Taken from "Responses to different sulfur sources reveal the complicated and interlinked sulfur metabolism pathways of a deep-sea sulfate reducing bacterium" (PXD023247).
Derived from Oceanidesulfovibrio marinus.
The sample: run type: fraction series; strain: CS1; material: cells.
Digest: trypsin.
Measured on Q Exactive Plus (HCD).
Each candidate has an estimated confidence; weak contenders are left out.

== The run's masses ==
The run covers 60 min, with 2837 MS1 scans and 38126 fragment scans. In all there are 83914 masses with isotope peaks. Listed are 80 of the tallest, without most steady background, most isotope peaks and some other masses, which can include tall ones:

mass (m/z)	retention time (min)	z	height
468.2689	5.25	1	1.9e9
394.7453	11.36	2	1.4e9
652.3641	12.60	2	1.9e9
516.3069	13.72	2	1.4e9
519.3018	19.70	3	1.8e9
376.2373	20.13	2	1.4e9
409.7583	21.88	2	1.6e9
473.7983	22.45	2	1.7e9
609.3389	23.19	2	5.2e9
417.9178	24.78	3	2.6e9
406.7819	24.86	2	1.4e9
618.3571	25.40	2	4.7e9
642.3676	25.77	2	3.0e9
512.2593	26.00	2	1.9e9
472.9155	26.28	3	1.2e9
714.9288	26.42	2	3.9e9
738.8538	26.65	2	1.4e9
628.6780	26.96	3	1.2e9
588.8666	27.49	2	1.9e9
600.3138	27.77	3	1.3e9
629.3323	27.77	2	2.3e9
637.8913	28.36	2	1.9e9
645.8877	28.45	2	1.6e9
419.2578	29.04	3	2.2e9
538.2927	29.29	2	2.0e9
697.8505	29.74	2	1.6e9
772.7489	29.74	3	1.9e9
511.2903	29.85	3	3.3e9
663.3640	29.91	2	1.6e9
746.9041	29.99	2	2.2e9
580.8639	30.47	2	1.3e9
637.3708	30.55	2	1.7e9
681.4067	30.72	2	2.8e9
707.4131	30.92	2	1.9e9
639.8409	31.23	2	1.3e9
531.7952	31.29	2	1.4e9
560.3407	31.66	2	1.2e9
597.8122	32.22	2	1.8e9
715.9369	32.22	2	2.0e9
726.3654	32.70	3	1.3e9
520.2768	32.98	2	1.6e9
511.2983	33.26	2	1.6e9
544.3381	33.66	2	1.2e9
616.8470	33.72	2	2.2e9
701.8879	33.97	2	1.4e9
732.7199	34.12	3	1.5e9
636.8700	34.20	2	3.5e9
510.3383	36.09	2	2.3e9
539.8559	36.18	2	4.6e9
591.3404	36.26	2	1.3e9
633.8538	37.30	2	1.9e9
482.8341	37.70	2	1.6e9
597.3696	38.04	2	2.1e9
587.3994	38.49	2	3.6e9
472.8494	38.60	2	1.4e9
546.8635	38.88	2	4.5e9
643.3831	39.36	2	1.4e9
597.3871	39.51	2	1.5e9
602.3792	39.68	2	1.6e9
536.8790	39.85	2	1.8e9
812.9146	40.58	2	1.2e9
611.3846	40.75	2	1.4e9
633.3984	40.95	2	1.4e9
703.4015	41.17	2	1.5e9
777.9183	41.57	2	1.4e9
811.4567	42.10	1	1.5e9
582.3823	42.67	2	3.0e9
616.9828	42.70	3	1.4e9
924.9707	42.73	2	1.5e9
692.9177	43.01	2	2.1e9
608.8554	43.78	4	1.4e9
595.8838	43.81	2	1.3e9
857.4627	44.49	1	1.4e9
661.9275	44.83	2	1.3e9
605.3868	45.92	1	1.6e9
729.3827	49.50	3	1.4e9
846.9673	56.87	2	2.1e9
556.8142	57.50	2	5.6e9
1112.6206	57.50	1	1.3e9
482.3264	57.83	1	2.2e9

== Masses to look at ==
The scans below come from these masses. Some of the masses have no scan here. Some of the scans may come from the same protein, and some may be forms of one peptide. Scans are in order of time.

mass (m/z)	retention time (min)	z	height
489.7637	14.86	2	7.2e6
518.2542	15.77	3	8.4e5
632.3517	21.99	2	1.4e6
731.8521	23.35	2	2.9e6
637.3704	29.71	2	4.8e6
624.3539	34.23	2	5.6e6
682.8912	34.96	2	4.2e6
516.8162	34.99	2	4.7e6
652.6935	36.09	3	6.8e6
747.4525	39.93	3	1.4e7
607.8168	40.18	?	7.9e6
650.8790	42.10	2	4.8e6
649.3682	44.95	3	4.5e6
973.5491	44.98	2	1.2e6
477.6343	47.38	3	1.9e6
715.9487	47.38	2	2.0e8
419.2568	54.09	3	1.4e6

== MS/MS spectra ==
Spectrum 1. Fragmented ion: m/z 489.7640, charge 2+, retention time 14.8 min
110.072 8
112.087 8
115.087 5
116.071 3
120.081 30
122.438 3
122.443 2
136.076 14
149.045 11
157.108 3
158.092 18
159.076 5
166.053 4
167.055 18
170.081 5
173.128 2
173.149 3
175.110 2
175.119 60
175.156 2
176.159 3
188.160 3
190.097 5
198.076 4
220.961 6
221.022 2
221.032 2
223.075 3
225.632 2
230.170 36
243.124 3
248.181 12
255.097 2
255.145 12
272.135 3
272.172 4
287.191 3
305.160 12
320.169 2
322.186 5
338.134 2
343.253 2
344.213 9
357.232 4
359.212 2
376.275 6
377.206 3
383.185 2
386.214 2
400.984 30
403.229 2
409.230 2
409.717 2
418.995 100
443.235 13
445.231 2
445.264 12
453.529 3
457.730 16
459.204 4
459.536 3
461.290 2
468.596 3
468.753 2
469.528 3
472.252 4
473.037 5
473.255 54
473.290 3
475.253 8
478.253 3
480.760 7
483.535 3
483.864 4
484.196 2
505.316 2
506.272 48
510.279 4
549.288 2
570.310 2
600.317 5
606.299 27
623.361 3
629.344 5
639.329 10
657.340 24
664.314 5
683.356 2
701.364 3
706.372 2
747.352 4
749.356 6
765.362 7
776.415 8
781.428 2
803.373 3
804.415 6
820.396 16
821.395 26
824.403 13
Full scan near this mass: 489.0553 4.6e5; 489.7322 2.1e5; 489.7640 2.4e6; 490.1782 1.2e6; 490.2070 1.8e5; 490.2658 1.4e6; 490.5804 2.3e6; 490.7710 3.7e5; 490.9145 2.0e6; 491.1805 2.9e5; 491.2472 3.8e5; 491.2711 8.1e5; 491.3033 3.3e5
Interpreted peaks: y1 at 175.119, y2 at 322.186, y4 at 506.272, b1 at 287.191, b2 at 344.213, b3 at 473.255, b4 at 570.310, b5 at 657.340, b6 at 804.415, y1-H2O at 157.108, y1-NH3 at 158.092, y2-NH3 at 305.160, b5-H2O at 639.329, a3 at 445.264, a5 at 629.344, a6 at 776.415, precursor-H2O(2+) at 480.760, imm(R-NH3) at 112.087, imm(F) at 120.081, whole tag at 230.170
Best candidate: [TMT6plex]-GGEPSFR 0.98
Protein: Adenylate cyclase class-I N-terminal domain-containing protein (E8L03_13445, A0ABX6NIJ5)

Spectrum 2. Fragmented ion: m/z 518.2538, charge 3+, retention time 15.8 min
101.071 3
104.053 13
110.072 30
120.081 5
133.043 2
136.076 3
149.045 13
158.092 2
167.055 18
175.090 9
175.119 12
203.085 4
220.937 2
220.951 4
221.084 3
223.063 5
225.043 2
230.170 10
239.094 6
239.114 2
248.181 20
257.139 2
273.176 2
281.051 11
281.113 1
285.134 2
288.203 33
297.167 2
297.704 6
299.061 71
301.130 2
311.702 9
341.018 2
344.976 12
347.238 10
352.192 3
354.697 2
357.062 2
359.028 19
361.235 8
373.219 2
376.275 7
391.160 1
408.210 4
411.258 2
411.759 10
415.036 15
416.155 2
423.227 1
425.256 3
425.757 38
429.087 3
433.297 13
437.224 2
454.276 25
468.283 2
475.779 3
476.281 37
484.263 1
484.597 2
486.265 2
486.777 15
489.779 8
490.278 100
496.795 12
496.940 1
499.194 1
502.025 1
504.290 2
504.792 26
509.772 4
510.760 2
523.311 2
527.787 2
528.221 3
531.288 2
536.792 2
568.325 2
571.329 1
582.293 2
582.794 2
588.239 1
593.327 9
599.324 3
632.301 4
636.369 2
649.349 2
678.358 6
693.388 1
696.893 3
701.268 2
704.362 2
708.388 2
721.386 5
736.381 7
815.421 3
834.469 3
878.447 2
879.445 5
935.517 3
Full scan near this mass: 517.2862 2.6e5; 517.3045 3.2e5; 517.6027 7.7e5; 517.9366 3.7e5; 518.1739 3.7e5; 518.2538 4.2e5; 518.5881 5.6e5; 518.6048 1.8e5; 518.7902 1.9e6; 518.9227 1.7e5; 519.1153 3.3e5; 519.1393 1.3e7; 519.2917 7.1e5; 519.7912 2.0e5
Interpreted peaks: y1 at 376.275, y2 at 433.297, y3 at 593.327, y3(2+) at 297.167, y4 at 721.386, y5 at 834.469, y6 at 935.517, y7(2+) at 536.792, b2 at 203.085, y4-NH3 at 704.362, y7-H2O(2+) at 527.787, b6-H2O at 701.268, a2 at 175.090, imm(Q) at 101.071, imm(M) at 104.053, imm(H) at 110.072, imm(C(cam)) at 133.043, imm(Y) at 136.076, whole tag at 230.170
Best candidate: MADYHTIQC[Carbamidomethyl]GK[TMT6plex] 0.90
Protein: Type I-E CRISPR-associated protein Cas5/CasD (cas5e, A0ABX6NCV5)

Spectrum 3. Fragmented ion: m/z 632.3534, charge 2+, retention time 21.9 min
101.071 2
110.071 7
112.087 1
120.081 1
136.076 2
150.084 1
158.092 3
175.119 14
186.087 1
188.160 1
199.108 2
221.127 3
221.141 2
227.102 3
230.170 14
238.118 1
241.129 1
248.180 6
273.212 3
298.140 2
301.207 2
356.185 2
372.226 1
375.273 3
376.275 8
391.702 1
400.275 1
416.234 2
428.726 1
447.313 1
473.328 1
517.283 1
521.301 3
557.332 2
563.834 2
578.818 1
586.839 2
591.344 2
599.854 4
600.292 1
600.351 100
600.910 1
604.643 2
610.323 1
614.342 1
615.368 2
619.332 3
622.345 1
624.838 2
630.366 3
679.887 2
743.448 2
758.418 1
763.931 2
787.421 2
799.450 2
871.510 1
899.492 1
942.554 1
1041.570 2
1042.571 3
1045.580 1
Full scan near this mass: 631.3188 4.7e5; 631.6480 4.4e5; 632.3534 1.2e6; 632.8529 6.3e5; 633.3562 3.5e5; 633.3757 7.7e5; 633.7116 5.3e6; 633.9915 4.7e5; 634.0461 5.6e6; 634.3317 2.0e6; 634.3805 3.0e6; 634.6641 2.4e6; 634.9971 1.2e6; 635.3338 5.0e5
Interpreted peaks: y1 at 175.119, b1 at 301.207, b3 at 517.283, b4 at 630.366, b5 at 743.448, b6 at 871.510, b7 at 942.554, y1-NH3 at 158.092, y8-CH4SO at 899.492, a1 at 273.212, precursor-CH4SO(2+) at 600.351, imm(Q) at 101.071, imm(R-NH3) at 112.087, whole tag at 230.170
Best candidate: [TMT6plex]-ASEIIQAM[Oxidation]R 0.90
Protein: histidine kinase (DQK91_04870, A0A6P1ZM15)

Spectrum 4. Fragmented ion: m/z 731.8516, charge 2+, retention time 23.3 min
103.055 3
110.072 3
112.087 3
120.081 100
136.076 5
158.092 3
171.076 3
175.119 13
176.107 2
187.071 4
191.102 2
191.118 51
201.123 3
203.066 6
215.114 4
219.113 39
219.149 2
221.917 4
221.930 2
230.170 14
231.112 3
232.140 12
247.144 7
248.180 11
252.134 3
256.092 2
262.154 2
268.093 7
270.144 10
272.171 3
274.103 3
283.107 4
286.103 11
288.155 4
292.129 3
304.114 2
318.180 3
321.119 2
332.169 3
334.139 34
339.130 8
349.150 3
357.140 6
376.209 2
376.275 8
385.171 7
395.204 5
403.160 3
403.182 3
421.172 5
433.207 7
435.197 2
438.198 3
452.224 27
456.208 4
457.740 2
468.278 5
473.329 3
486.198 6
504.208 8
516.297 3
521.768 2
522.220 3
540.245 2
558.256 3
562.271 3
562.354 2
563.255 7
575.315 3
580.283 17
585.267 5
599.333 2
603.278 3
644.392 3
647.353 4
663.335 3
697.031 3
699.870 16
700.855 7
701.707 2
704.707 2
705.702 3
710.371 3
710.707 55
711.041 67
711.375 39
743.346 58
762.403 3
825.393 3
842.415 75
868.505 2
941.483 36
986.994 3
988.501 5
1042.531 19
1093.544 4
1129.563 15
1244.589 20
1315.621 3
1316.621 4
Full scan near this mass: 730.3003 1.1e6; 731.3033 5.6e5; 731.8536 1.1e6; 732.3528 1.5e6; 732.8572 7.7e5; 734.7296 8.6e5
Interpreted peaks: y1 at 175.119, y2 at 232.140, y3 at 395.204, y4 at 452.224, y5 at 580.283, y6 at 743.346, y7 at 842.415, y8 at 941.483, y9 at 1042.531, y9(2+) at 521.768, y10 at 1129.563, y11 at 1244.589, y12 at 1315.621, b2 at 219.113, b3 at 334.139, b4 at 421.172, b5 at 522.220, y1-NH3 at 158.092, y2-NH3 at 215.114, y4-NH3 at 435.197, y5-NH3 at 563.255, y7-NH3 at 825.393, b4-H2O at 403.160, b5-H2O at 504.208, b6-H2O at 603.278, a2 at 191.118, AD internal at 187.071, TV internal at 201.123, DS internal at 203.066, ADS-H2O internal at 256.092, STV-H2O internal at 270.144, ADS internal at 274.103, DST-H2O internal at 286.103, STV internal at 288.155, YQ internal at 292.129, DST internal at 304.114, YQG internal at 349.150, DSTV internal at 403.182, imm(R-NH3) at 112.087, imm(F) at 120.081, imm(Y) at 136.076, y12 M+1 at 1316.621
Best candidate: FADSTVVYQGYGR 0.99
Protein: Thymidylate kinase (tmk, A0ABX6NF78)

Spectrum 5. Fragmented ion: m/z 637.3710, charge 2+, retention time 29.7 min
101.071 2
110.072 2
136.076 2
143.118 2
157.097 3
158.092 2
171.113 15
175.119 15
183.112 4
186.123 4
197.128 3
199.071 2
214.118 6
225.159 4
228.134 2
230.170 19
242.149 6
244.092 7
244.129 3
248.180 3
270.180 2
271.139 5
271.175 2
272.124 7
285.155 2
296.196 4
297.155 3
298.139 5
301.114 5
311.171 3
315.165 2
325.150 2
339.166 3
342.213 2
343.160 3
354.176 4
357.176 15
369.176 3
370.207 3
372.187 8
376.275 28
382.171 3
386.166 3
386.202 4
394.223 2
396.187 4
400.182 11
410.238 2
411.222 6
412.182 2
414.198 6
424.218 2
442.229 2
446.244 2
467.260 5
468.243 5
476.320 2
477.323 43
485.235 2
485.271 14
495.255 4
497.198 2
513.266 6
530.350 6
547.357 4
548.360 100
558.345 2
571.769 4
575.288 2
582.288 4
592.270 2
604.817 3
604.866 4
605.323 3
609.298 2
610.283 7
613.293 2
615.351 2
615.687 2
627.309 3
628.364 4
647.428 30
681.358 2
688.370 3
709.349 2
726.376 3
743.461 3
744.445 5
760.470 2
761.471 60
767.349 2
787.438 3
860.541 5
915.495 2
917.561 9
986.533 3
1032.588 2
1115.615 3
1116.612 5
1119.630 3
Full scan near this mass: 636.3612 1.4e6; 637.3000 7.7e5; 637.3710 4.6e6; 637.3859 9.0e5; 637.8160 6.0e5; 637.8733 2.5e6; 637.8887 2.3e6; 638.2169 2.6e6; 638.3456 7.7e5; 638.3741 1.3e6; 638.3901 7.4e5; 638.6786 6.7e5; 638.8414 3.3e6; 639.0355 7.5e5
Interpreted peaks: y1 at 175.119, b2 at 446.244, b3 at 575.288, b4 at 688.370, b5 at 787.438, b6 at 915.495, b7 at 986.533, y1-NH3 at 158.092, y2-NH3 at 271.175, y3-NH3 at 342.213, precursor-H2O(2+) at 628.364, imm(Q) at 101.071, whole tag at 230.170
Best candidate: [TMT6plex]-SEELVQAIR 0.85
Protein: Adenylate cyclase class-I N-terminal domain-containing protein (E8L03_13445, A0ABX6NIJ5)

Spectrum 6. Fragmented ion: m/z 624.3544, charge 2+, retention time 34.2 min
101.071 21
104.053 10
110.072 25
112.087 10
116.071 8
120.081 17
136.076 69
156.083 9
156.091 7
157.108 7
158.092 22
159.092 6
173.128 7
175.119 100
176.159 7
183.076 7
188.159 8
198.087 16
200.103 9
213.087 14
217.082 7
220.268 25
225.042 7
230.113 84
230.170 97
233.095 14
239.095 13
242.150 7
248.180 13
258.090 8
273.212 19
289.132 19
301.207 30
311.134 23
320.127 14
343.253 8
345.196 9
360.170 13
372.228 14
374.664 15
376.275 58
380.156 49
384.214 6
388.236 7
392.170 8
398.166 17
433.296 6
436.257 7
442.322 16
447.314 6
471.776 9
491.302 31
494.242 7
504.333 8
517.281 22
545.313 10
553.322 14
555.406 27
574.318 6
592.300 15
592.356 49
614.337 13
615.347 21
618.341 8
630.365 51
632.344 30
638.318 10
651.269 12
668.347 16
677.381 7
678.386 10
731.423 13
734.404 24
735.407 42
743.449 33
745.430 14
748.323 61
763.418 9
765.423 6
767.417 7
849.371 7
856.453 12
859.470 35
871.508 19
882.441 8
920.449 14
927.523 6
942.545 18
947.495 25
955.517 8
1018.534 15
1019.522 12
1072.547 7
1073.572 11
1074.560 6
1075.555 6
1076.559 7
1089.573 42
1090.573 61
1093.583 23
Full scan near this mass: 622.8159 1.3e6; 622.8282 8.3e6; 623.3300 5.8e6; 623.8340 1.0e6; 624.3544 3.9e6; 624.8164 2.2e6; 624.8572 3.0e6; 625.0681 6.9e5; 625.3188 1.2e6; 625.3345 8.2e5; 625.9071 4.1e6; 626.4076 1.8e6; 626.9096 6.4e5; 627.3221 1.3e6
Against scan 3, the neutral mass is about 16.00 Da lighter. Recurring here: that scan's b1, b3, b4, b5, b6, b7 and y1.
Interpreted peaks: y1 at 175.119, y5 at 618.341, y6 at 731.423, y8 at 947.495, b1 at 301.207, b2 at 388.236, b3 at 517.281, b4 at 630.365, b5 at 743.449, b6 at 871.508, b7 at 942.545, y1-H2O at 157.108, y1-NH3 at 158.092, y2-NH3 at 289.132, y3-NH3 at 360.170, a1 at 273.212, precursor-H2O(2+) at 615.347, imm(Q) at 101.071, imm(M) at 104.053, imm(R-NH3) at 112.087, whole tag at 230.170
Best candidate: [TMT6plex]-ASEIIQAMR 0.99
Protein: histidine kinase (DQK91_04870, A0A6P1ZM15)
Likely co-fragmented peptide: [TMT6plex]-DLSSLNYTPC[Carbamidomethyl]VC[Carbamidomethyl]GR (3+), giving y3 at 392.170, b3 at 545.313, b4 at 632.344, y5 at 651.269, b5 at 745.430, y6 at 748.323, y7 at 849.371, b6 at 859.470

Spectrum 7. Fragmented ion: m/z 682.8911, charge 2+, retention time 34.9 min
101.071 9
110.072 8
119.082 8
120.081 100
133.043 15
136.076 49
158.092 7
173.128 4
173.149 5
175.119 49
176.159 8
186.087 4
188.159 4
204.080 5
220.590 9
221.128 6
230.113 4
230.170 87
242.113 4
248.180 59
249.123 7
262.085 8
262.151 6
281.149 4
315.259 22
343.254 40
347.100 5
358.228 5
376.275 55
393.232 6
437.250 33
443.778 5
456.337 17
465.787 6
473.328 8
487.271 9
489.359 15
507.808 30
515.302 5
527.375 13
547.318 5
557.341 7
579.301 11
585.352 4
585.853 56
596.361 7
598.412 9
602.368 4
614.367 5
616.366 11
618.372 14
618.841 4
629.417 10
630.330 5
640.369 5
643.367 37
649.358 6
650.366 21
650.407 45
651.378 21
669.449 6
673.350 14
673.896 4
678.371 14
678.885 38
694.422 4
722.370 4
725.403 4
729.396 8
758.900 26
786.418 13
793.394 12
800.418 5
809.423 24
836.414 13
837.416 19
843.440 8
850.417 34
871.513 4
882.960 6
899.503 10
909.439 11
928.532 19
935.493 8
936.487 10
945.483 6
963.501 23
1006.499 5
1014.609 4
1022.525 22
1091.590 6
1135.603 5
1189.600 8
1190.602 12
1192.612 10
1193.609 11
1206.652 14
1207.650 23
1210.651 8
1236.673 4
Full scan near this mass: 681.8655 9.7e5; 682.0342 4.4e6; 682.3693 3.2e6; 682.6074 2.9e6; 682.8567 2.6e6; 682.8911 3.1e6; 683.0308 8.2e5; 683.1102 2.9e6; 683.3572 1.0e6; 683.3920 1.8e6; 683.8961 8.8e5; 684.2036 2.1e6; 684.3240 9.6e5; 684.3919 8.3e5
Interpreted peaks: y1 at 175.119, y3 at 437.250, y9 at 909.439, y10 at 1022.525, b1 at 343.254, b2 at 456.337, b3 at 527.375, b4 at 598.412, b5 at 669.449, b8 at 928.532, b9 at 1091.590, y1-NH3 at 158.092, a1 at 315.259, AAS internal at 230.113, imm(Y) at 136.076, whole tag at 230.170
Best candidate: [TMT6plex]-ILAAASGDYVR 0.99
Protein: Glycosyltransferase family 4 protein (E8L03_02980, A0ABX6NBI4)

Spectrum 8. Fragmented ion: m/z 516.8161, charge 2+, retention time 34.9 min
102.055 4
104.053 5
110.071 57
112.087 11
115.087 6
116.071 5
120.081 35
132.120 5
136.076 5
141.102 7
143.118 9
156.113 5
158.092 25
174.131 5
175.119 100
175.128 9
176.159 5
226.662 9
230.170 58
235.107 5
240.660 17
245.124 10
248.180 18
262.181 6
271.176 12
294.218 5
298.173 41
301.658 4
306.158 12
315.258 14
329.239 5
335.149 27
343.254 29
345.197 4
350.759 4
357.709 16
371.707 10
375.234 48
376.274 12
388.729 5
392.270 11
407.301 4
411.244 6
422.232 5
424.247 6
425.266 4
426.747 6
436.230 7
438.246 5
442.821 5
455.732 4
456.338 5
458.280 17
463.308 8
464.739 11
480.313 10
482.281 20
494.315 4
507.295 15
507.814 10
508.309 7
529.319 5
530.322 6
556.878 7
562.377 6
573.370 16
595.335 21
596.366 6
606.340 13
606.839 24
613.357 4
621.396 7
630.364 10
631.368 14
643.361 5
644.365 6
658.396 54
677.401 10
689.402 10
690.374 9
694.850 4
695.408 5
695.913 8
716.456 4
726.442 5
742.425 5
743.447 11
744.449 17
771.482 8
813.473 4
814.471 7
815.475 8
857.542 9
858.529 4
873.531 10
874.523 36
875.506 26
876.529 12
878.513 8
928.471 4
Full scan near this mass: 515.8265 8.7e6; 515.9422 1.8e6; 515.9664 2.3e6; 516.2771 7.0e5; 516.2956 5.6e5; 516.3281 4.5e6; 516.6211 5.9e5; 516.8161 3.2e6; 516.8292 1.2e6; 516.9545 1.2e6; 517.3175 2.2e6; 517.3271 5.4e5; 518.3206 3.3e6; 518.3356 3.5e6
Interpreted peaks: y1 at 175.119, y3 at 375.234, y6 at 690.374, b1 at 343.254, b2 at 456.338, b4 at 658.396, b5 at 771.482, y1-NH3 at 158.092, y2-NH3 at 245.124, a1 at 315.258, precursor-H2O(2+) at 507.814, imm(R-NH3) at 112.087, whole tag at 230.170
Best candidate: [TMT6plex]-LLSDLSR 0.45
Protein: Iron export ABC transporter permease subunit FetB (fetB, A0A6P1ZDA5), if the peptide is right

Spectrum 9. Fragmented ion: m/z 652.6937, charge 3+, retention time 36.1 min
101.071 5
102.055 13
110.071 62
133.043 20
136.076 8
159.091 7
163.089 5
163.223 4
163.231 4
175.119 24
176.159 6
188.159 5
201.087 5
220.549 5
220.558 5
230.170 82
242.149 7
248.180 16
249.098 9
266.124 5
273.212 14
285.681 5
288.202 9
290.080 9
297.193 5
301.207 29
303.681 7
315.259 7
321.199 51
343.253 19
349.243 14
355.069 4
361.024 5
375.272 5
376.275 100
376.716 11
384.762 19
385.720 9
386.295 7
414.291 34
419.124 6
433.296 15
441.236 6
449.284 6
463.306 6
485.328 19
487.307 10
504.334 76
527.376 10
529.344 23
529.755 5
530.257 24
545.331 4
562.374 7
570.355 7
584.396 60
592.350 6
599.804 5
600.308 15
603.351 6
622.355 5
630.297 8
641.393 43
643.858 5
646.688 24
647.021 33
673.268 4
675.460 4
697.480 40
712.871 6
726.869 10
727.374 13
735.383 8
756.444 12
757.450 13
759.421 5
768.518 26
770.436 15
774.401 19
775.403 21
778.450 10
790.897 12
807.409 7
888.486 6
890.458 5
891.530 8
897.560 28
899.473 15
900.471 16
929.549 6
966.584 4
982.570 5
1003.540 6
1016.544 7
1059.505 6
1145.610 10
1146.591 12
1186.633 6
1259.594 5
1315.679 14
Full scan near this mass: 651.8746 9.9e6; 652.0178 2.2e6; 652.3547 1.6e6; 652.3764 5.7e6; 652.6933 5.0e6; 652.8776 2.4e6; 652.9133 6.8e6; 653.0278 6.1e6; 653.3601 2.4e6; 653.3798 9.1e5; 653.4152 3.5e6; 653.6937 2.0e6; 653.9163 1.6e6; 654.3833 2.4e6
Interpreted peaks: y1 at 376.275, y2 at 504.334, y3 at 641.393, y3(2+) at 321.199, y4 at 770.436, y4(2+) at 385.720, y5 at 899.473, y6 at 1059.505, y6(2+) at 530.257, y8 at 1259.594, y8(2+) at 630.297, y12(2+) at 807.409, b1 at 343.253, b2 at 414.291, b3 at 485.328, b4 at 584.396, b5 at 697.480, b6 at 768.518, b7 at 897.560, b9 at 1186.633, b10 at 1315.679, b11(2+) at 726.869, b12(2+) at 790.897, y2-NH3 at 487.307, y4-H2O(2+) at 376.716, y5-H2O(2+) at 441.236, y10-H2O(2+) at 727.374, a1 at 315.259, a2 at 386.295, precursor-H2O(3+) at 646.688, precursor-NH3(3+) at 647.021, AE internal at 201.087, AAV internal at 242.149, HQ internal at 266.124, EC[Carbamidomethyl] internal at 290.080, EC[Carbamidomethyl]E internal at 419.124, imm(Q) at 101.071, imm(E) at 102.055, imm(H) at 110.071, imm(C(cam)) at 133.043, whole tag at 230.170, y5 M+1 at 900.471
Best candidate: [TMT6plex]-LAAVLAEC[Carbamidomethyl]EEHQK[TMT6plex] 0.99
Protein: Adenylate cyclase class-I N-terminal domain-containing protein (E8L03_13445, A0ABX6NIJ5)
Likely co-fragmented peptide: [TMT6plex]-AILSVTDK[TMT6plex] (2+), giving b3 at 527.376, y3 at 592.350, y5 at 778.450, y6 at 891.530, b7 at 929.549

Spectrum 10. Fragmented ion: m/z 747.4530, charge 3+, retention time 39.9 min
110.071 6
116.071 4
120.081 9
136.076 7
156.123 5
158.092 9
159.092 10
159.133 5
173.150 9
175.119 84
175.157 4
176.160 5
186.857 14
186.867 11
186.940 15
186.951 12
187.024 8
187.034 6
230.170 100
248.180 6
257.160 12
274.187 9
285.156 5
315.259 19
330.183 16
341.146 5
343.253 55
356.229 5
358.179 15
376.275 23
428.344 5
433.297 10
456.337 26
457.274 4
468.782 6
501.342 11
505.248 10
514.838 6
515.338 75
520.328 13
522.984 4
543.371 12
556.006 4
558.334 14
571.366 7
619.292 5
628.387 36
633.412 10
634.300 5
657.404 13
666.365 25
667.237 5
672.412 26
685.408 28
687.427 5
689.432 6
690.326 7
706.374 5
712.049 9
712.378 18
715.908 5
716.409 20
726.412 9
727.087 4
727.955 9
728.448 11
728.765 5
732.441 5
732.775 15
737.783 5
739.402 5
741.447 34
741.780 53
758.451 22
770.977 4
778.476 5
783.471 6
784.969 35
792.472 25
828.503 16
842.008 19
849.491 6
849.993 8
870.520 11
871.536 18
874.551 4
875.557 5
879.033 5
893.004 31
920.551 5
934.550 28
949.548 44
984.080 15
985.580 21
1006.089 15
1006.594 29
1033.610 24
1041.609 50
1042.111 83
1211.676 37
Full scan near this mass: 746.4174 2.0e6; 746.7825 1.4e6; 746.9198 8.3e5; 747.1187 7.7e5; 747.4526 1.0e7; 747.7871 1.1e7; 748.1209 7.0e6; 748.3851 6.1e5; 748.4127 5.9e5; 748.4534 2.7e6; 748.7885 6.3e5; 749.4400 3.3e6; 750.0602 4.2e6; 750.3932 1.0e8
Interpreted peaks: y1 at 175.119, y2 at 274.187, y5 at 558.334, y6 at 657.404, y7 at 758.451, y8 at 871.536, y9 at 985.580, y11 at 1211.676, y12(2+) at 784.969, y13(2+) at 849.491, y14(2+) at 893.004, y15(2+) at 949.548, b1 at 343.253, b2 at 456.337, b3 at 543.371, b4 at 672.412, b5(2+) at 515.338, b7(2+) at 628.387, b8(2+) at 685.408, b10(2+) at 792.472, b11(2+) at 842.008, b12(2+) at 870.520, b13(2+) at 934.550, b14(2+) at 984.080, b15(2+) at 1033.610, y1-NH3 at 158.092, y2-NH3 at 257.160, y3-NH3 at 356.229, b10-H2O(2+) at 783.471, a1 at 315.259, a2 at 428.344, precursor-H2O(3+) at 741.447, precursor-NH3(3+) at 741.780, VGQ internal at 285.156, PEN internal at 341.146, LSEK[TMT6plex] internal at 687.427, whole tag at 230.170, y13(2+) M+1 at 849.993
Best candidate: [TMT6plex]-LLSEK[TMT6plex]PENITVGQVVR 0.99
Protein: RrF2 family transcriptional regulator (DQK91_01770, A0A6P1ZN03)

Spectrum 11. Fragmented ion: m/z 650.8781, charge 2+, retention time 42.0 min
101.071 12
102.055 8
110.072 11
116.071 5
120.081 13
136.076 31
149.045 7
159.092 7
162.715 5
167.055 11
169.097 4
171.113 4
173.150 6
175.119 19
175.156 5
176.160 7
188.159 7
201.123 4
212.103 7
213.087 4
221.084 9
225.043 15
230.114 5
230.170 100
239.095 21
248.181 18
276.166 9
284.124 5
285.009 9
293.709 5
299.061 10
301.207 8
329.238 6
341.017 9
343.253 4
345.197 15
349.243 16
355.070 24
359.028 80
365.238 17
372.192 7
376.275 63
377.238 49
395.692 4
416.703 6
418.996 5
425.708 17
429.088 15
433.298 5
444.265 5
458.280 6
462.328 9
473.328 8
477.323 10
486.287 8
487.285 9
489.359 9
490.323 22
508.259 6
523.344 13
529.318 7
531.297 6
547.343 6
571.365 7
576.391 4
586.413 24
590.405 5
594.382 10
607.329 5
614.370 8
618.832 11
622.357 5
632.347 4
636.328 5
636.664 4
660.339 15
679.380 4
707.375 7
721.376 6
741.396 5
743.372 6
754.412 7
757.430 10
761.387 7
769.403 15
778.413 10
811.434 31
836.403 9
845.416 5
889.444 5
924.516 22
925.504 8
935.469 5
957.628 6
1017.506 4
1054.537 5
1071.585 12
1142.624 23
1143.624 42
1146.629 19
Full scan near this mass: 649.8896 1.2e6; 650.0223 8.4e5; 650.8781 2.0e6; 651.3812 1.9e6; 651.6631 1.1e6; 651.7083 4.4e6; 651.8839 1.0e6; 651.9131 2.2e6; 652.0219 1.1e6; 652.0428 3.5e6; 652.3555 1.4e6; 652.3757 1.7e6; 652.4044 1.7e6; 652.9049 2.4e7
Interpreted peaks: y1 at 376.275, y2 at 523.344, y3 at 594.382, y4 at 754.412, y5 at 811.434, y6 at 924.516, b1 at 377.238, b2 at 490.323, b3 at 547.343, b4 at 707.375, b5 at 778.413, a1 at 349.243, a2 at 462.328, a4 at 679.380, imm(F) at 120.081, whole tag at 230.170
Best candidate: [TMT6plex]-FIGC[Carbamidomethyl]AFK[TMT6plex] 0.99
Protein: Adenylate cyclase class-I N-terminal domain-containing protein (E8L03_13445, A0ABX6NIJ5)
Likely co-fragmented peptide: [TMT6plex]-ANAPADIGDVDVPIK[TMT6plex] (3+), giving b3 at 486.287, y2 at 489.359, y3 at 586.413, b6 at 769.403, b9 at 1054.537

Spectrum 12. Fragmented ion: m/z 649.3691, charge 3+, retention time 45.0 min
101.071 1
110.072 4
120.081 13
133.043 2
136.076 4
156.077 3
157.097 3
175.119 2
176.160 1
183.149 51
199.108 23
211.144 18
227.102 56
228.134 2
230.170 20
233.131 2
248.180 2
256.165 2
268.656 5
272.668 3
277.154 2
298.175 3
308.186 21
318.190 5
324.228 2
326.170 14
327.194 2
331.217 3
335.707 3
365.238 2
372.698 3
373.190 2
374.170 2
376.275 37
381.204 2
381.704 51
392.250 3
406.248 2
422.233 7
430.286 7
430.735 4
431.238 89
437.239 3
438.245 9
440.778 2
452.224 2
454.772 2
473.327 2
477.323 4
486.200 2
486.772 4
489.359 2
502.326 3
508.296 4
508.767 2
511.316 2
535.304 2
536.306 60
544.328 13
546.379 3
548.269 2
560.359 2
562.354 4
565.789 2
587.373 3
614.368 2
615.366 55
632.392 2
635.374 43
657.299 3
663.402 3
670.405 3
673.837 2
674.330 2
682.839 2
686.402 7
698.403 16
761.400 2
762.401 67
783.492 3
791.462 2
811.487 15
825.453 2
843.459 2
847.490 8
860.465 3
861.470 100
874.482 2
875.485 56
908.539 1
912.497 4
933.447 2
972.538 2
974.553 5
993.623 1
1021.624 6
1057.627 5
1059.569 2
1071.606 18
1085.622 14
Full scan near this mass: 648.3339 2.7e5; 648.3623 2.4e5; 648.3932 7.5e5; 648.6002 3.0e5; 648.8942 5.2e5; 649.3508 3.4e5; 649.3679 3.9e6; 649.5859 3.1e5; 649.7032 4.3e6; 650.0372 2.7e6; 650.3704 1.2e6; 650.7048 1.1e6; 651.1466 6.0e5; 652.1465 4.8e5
Interpreted peaks: y1 at 376.275, y2 at 536.306, y2(2+) at 268.656, y3 at 635.374, y3(2+) at 318.190, y5 at 861.470, y5(2+) at 431.238, y6 at 974.553, y7 at 1071.606, b1 at 331.217, b2 at 430.286, b3 at 544.328, b4 at 615.366, b5 at 762.401, b6 at 875.485, b7 at 972.538, b8 at 1085.622, y5-H2O at 843.459, y5-H2O(2+) at 422.233, b5-CH4SO at 698.403, b6-CH4SO at 811.487, b7-CH4SO at 908.539, b8-CH4SO at 1021.624, a4 at 587.373, a6 at 847.490, a8 at 1057.627, LP-CO internal at 183.149, PE-CO internal at 199.108, LP internal at 211.144, PE internal at 227.102, LPL internal at 324.228, PEV internal at 326.170, PLPE internal at 437.239, PEVC[Carbamidomethyl] internal at 486.200, imm(C(cam)) at 133.043, whole tag at 230.170
Best candidate: [TMT6plex]-TVNAM[Oxidation]LPLPEVC[Carbamidomethyl]K[TMT6plex] 0.99
Protein: Thymidylate kinase (tmk, A0ABX6NF78)

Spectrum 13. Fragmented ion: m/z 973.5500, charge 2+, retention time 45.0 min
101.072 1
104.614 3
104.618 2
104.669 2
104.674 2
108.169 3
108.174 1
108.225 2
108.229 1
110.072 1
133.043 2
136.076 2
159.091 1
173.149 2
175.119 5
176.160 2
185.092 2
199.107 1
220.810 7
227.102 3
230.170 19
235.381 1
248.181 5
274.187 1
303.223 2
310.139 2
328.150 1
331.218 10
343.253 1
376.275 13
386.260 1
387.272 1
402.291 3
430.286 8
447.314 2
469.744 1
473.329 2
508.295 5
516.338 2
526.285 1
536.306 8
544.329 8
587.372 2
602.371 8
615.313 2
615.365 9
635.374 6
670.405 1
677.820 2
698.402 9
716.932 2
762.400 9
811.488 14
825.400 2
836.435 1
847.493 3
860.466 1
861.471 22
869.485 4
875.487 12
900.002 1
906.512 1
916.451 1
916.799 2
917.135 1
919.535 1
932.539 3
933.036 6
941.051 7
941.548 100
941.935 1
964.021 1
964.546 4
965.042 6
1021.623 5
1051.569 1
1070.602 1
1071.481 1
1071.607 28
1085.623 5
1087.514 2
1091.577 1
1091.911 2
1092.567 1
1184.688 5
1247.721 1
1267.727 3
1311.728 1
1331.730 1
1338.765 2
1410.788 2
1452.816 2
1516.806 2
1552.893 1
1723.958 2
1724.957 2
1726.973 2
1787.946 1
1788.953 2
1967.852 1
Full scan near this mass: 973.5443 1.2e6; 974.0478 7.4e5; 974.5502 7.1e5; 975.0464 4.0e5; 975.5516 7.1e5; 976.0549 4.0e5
The same neutral mass as scan 12, in a different charge state and at about the same time. Shared peaks include scan 12's b5, b6, b8, y1, y2, y3, y5 and y7.
Interpreted peaks: y1 at 376.275, y2 at 536.306, y3 at 635.374, y5 at 861.471, y7 at 1071.607, y8 at 1184.688, y9 at 1331.730, y11 at 1516.806, b1 at 331.218, b2 at 430.286, b3 at 544.329, b4 at 615.365, b5 at 762.400, b6 at 875.487, b8 at 1085.623, b10 at 1311.728, b11 at 1410.788, y9-CH4SO at 1267.727, y10-CH4SO at 1338.765, y11-CH4SO at 1452.816, b5-CH4SO at 698.402, b6-CH4SO at 811.488, b8-CH4SO at 1021.623, b10-CH4SO at 1247.721, a1 at 303.223, a2 at 402.291, a3 at 516.338, a4 at 587.372, a6 at 847.493, precursor-CH4SO(2+) at 941.548, precursor-H2O(2+) at 964.546, precursor-NH3(2+) at 965.042, imm(C(cam)) at 133.043, whole tag at 230.170
Best candidate: [TMT6plex]-TVNAM[Oxidation]LPLPEVC[Carbamidomethyl]K[TMT6plex] 0.99
Protein: Thymidylate kinase (tmk, A0ABX6NF78)

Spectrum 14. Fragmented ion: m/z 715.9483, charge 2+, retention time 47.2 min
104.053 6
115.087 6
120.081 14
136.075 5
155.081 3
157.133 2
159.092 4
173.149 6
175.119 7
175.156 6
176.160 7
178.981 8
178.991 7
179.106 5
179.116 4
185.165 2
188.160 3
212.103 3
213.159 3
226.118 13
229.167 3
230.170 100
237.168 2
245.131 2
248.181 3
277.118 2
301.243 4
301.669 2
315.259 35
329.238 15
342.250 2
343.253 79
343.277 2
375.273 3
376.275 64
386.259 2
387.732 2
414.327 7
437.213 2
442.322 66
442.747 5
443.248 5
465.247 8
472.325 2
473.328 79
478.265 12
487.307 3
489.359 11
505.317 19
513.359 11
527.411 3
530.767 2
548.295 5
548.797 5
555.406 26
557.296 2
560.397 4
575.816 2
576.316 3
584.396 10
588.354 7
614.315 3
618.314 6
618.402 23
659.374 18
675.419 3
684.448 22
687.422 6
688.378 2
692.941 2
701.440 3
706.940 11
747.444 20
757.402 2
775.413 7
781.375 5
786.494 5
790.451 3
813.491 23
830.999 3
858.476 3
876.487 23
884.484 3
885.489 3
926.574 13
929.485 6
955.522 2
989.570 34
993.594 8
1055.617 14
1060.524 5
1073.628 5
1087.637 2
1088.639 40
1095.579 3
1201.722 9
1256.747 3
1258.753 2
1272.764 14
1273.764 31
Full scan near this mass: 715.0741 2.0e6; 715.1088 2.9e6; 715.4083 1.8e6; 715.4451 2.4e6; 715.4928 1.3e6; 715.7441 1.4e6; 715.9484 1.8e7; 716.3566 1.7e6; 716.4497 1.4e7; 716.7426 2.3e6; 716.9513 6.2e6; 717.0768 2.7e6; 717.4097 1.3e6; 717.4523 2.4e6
Interpreted peaks: y1 at 376.275, y2 at 505.317, y3 at 618.402, y4 at 747.444, y5 at 876.487, y6 at 989.570, y7 at 1088.639, b1 at 343.253, b2 at 442.322, b3 at 555.406, b4 at 684.448, b5 at 813.491, b6 at 926.574, b7 at 1055.617, y2-H2O at 487.307, y5-H2O at 858.476, a1 at 315.259, a2 at 414.327, a3 at 527.411, precursor-H2O(2+) at 706.940, VL-CO internal at 185.165, VL internal at 213.159, whole tag at 230.170
Best candidate: [TMT6plex]-IVLEELEK[TMT6plex] 0.99
Protein: Thymidylate kinase (tmk, A0ABX6NF78)

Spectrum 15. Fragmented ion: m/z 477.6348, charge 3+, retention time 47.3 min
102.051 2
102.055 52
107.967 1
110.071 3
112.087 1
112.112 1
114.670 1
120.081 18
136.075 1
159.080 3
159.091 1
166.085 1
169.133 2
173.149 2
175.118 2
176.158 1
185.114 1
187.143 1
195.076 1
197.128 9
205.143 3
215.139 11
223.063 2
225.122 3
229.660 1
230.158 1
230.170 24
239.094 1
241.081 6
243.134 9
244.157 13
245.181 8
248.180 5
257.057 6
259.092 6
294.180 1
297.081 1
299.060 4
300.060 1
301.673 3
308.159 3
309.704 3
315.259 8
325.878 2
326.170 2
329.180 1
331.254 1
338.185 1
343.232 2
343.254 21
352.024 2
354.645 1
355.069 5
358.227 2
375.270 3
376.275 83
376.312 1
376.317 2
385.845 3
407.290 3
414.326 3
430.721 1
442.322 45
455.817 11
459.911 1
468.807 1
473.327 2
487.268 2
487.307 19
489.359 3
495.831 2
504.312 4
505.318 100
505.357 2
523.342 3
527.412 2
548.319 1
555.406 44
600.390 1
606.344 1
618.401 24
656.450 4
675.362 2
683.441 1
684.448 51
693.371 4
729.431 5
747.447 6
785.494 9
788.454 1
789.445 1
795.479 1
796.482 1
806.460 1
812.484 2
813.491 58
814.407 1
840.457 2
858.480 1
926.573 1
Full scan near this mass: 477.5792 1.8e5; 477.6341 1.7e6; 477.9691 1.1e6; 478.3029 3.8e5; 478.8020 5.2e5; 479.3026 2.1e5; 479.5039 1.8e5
The same neutral mass as scan 14, at another charge and at about the same time. Recurring here: scan 14's b3, b4, b5, b6, y1, y2, y3 and y4.
Interpreted peaks: y1 at 376.275, y2 at 505.318, y3 at 618.401, y3(2+) at 309.704, y4 at 747.447, b1 at 343.254, b2 at 442.322, b3 at 555.406, b4 at 684.448, b5 at 813.491, b6 at 926.573, y2-H2O at 487.307, y2-H2O(2+) at 244.157, y3-H2O at 600.390, y4-H2O at 729.431, y5-H2O at 858.480, b5-H2O at 795.479, a1 at 315.259, a2 at 414.326, a3 at 527.412, a4 at 656.450, a5 at 785.494, LE-CO internal at 215.139, LE-H2O internal at 225.122, EE-H2O internal at 241.081, LE internal at 243.134, EE internal at 259.092, imm(E) at 102.055, whole tag at 230.170, b5-H2O M+1 at 796.482
Best candidate: [TMT6plex]-IVLEELEK[TMT6plex] 0.99
Protein: Thymidylate kinase (tmk, A0ABX6NF78)

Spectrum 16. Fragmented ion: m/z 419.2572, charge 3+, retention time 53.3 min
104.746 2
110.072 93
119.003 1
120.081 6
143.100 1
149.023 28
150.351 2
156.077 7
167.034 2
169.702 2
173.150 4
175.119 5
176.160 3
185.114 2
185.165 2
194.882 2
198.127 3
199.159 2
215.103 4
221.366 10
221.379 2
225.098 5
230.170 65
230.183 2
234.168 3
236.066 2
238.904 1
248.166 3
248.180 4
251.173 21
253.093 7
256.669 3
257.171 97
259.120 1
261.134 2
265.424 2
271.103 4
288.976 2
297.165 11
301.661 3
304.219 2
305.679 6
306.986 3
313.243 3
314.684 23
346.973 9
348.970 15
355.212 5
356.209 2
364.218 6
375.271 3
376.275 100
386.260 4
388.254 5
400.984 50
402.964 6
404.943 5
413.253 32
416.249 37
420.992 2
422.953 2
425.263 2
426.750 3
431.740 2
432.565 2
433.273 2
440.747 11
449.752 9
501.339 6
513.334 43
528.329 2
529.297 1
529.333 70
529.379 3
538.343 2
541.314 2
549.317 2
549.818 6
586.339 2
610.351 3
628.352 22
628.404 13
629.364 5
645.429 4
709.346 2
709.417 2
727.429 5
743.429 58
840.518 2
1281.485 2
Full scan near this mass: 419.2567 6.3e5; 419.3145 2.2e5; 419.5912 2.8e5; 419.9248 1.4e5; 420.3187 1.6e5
Interpreted peaks: -
Best candidate: no confident match

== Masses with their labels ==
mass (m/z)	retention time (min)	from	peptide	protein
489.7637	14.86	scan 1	[TMT6plex]-GGEPSFR	Adenylate cyclase class-I N-terminal domain-containing protein (A0ABX6NIJ5)
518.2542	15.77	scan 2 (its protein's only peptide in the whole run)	MADYHTIQC[Carbamidomethyl]GK[TMT6plex]	cas5e (rests on one peptide)
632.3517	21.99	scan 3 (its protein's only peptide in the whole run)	[TMT6plex]-ASEIIQAM[Oxidation]R	histidine kinase (A0A6P1ZM15) (rests on one peptide)
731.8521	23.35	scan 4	FADSTVVYQGYGR	tmk
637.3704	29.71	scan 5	[TMT6plex]-SEELVQAIR	Adenylate cyclase class-I N-terminal domain-containing protein (A0ABX6NIJ5)
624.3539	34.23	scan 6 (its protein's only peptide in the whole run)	[TMT6plex]-ASEIIQAMR	histidine kinase (A0A6P1ZM15) (rests on one peptide)
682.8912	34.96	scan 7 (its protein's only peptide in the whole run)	[TMT6plex]-ILAAASGDYVR	Glycosyltransferase family 4 protein (A0ABX6NBI4) (rests on one peptide)
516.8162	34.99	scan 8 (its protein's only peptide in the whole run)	[TMT6plex]-LLSDLSR (only a guess)	fetB, if the peptide is right (rests on one peptide)
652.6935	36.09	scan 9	[TMT6plex]-LAAVLAEC[Carbamidomethyl]EEHQK[TMT6plex]	Adenylate cyclase class-I N-terminal domain-containing protein (A0ABX6NIJ5)
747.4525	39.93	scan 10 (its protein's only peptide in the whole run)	[TMT6plex]-LLSEK[TMT6plex]PENITVGQVVR	RrF2 family transcriptional regulator (A0A6P1ZN03) (rests on one peptide)
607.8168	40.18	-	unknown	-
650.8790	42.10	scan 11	[TMT6plex]-FIGC[Carbamidomethyl]AFK[TMT6plex]	Adenylate cyclase class-I N-terminal domain-containing protein (A0ABX6NIJ5)
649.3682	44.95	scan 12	[TMT6plex]-TVNAM[Oxidation]LPLPEVC[Carbamidomethyl]K[TMT6plex]	tmk
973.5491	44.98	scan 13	[TMT6plex]-TVNAM[Oxidation]LPLPEVC[Carbamidomethyl]K[TMT6plex]	tmk
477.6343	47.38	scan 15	[TMT6plex]-IVLEELEK[TMT6plex]	tmk
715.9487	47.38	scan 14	[TMT6plex]-IVLEELEK[TMT6plex]	tmk
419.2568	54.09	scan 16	unknown	-

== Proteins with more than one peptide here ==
- Scans 1, 5, 9 and 11: 4 peptides of Adenylate cyclase class-I N-terminal domain-containing protein (E8L03_13445, A0ABX6NIJ5). These scans cover residues 106-118, 246-254, 463-469 and 603-609 of its 1300 residues.
- Scans 4, 12, 13, 14 and 15: 3 peptides of Thymidylate kinase (tmk, A0ABX6NF78). These scans cover residues 94-106, 187-199 and 204-211 of its 214 residues.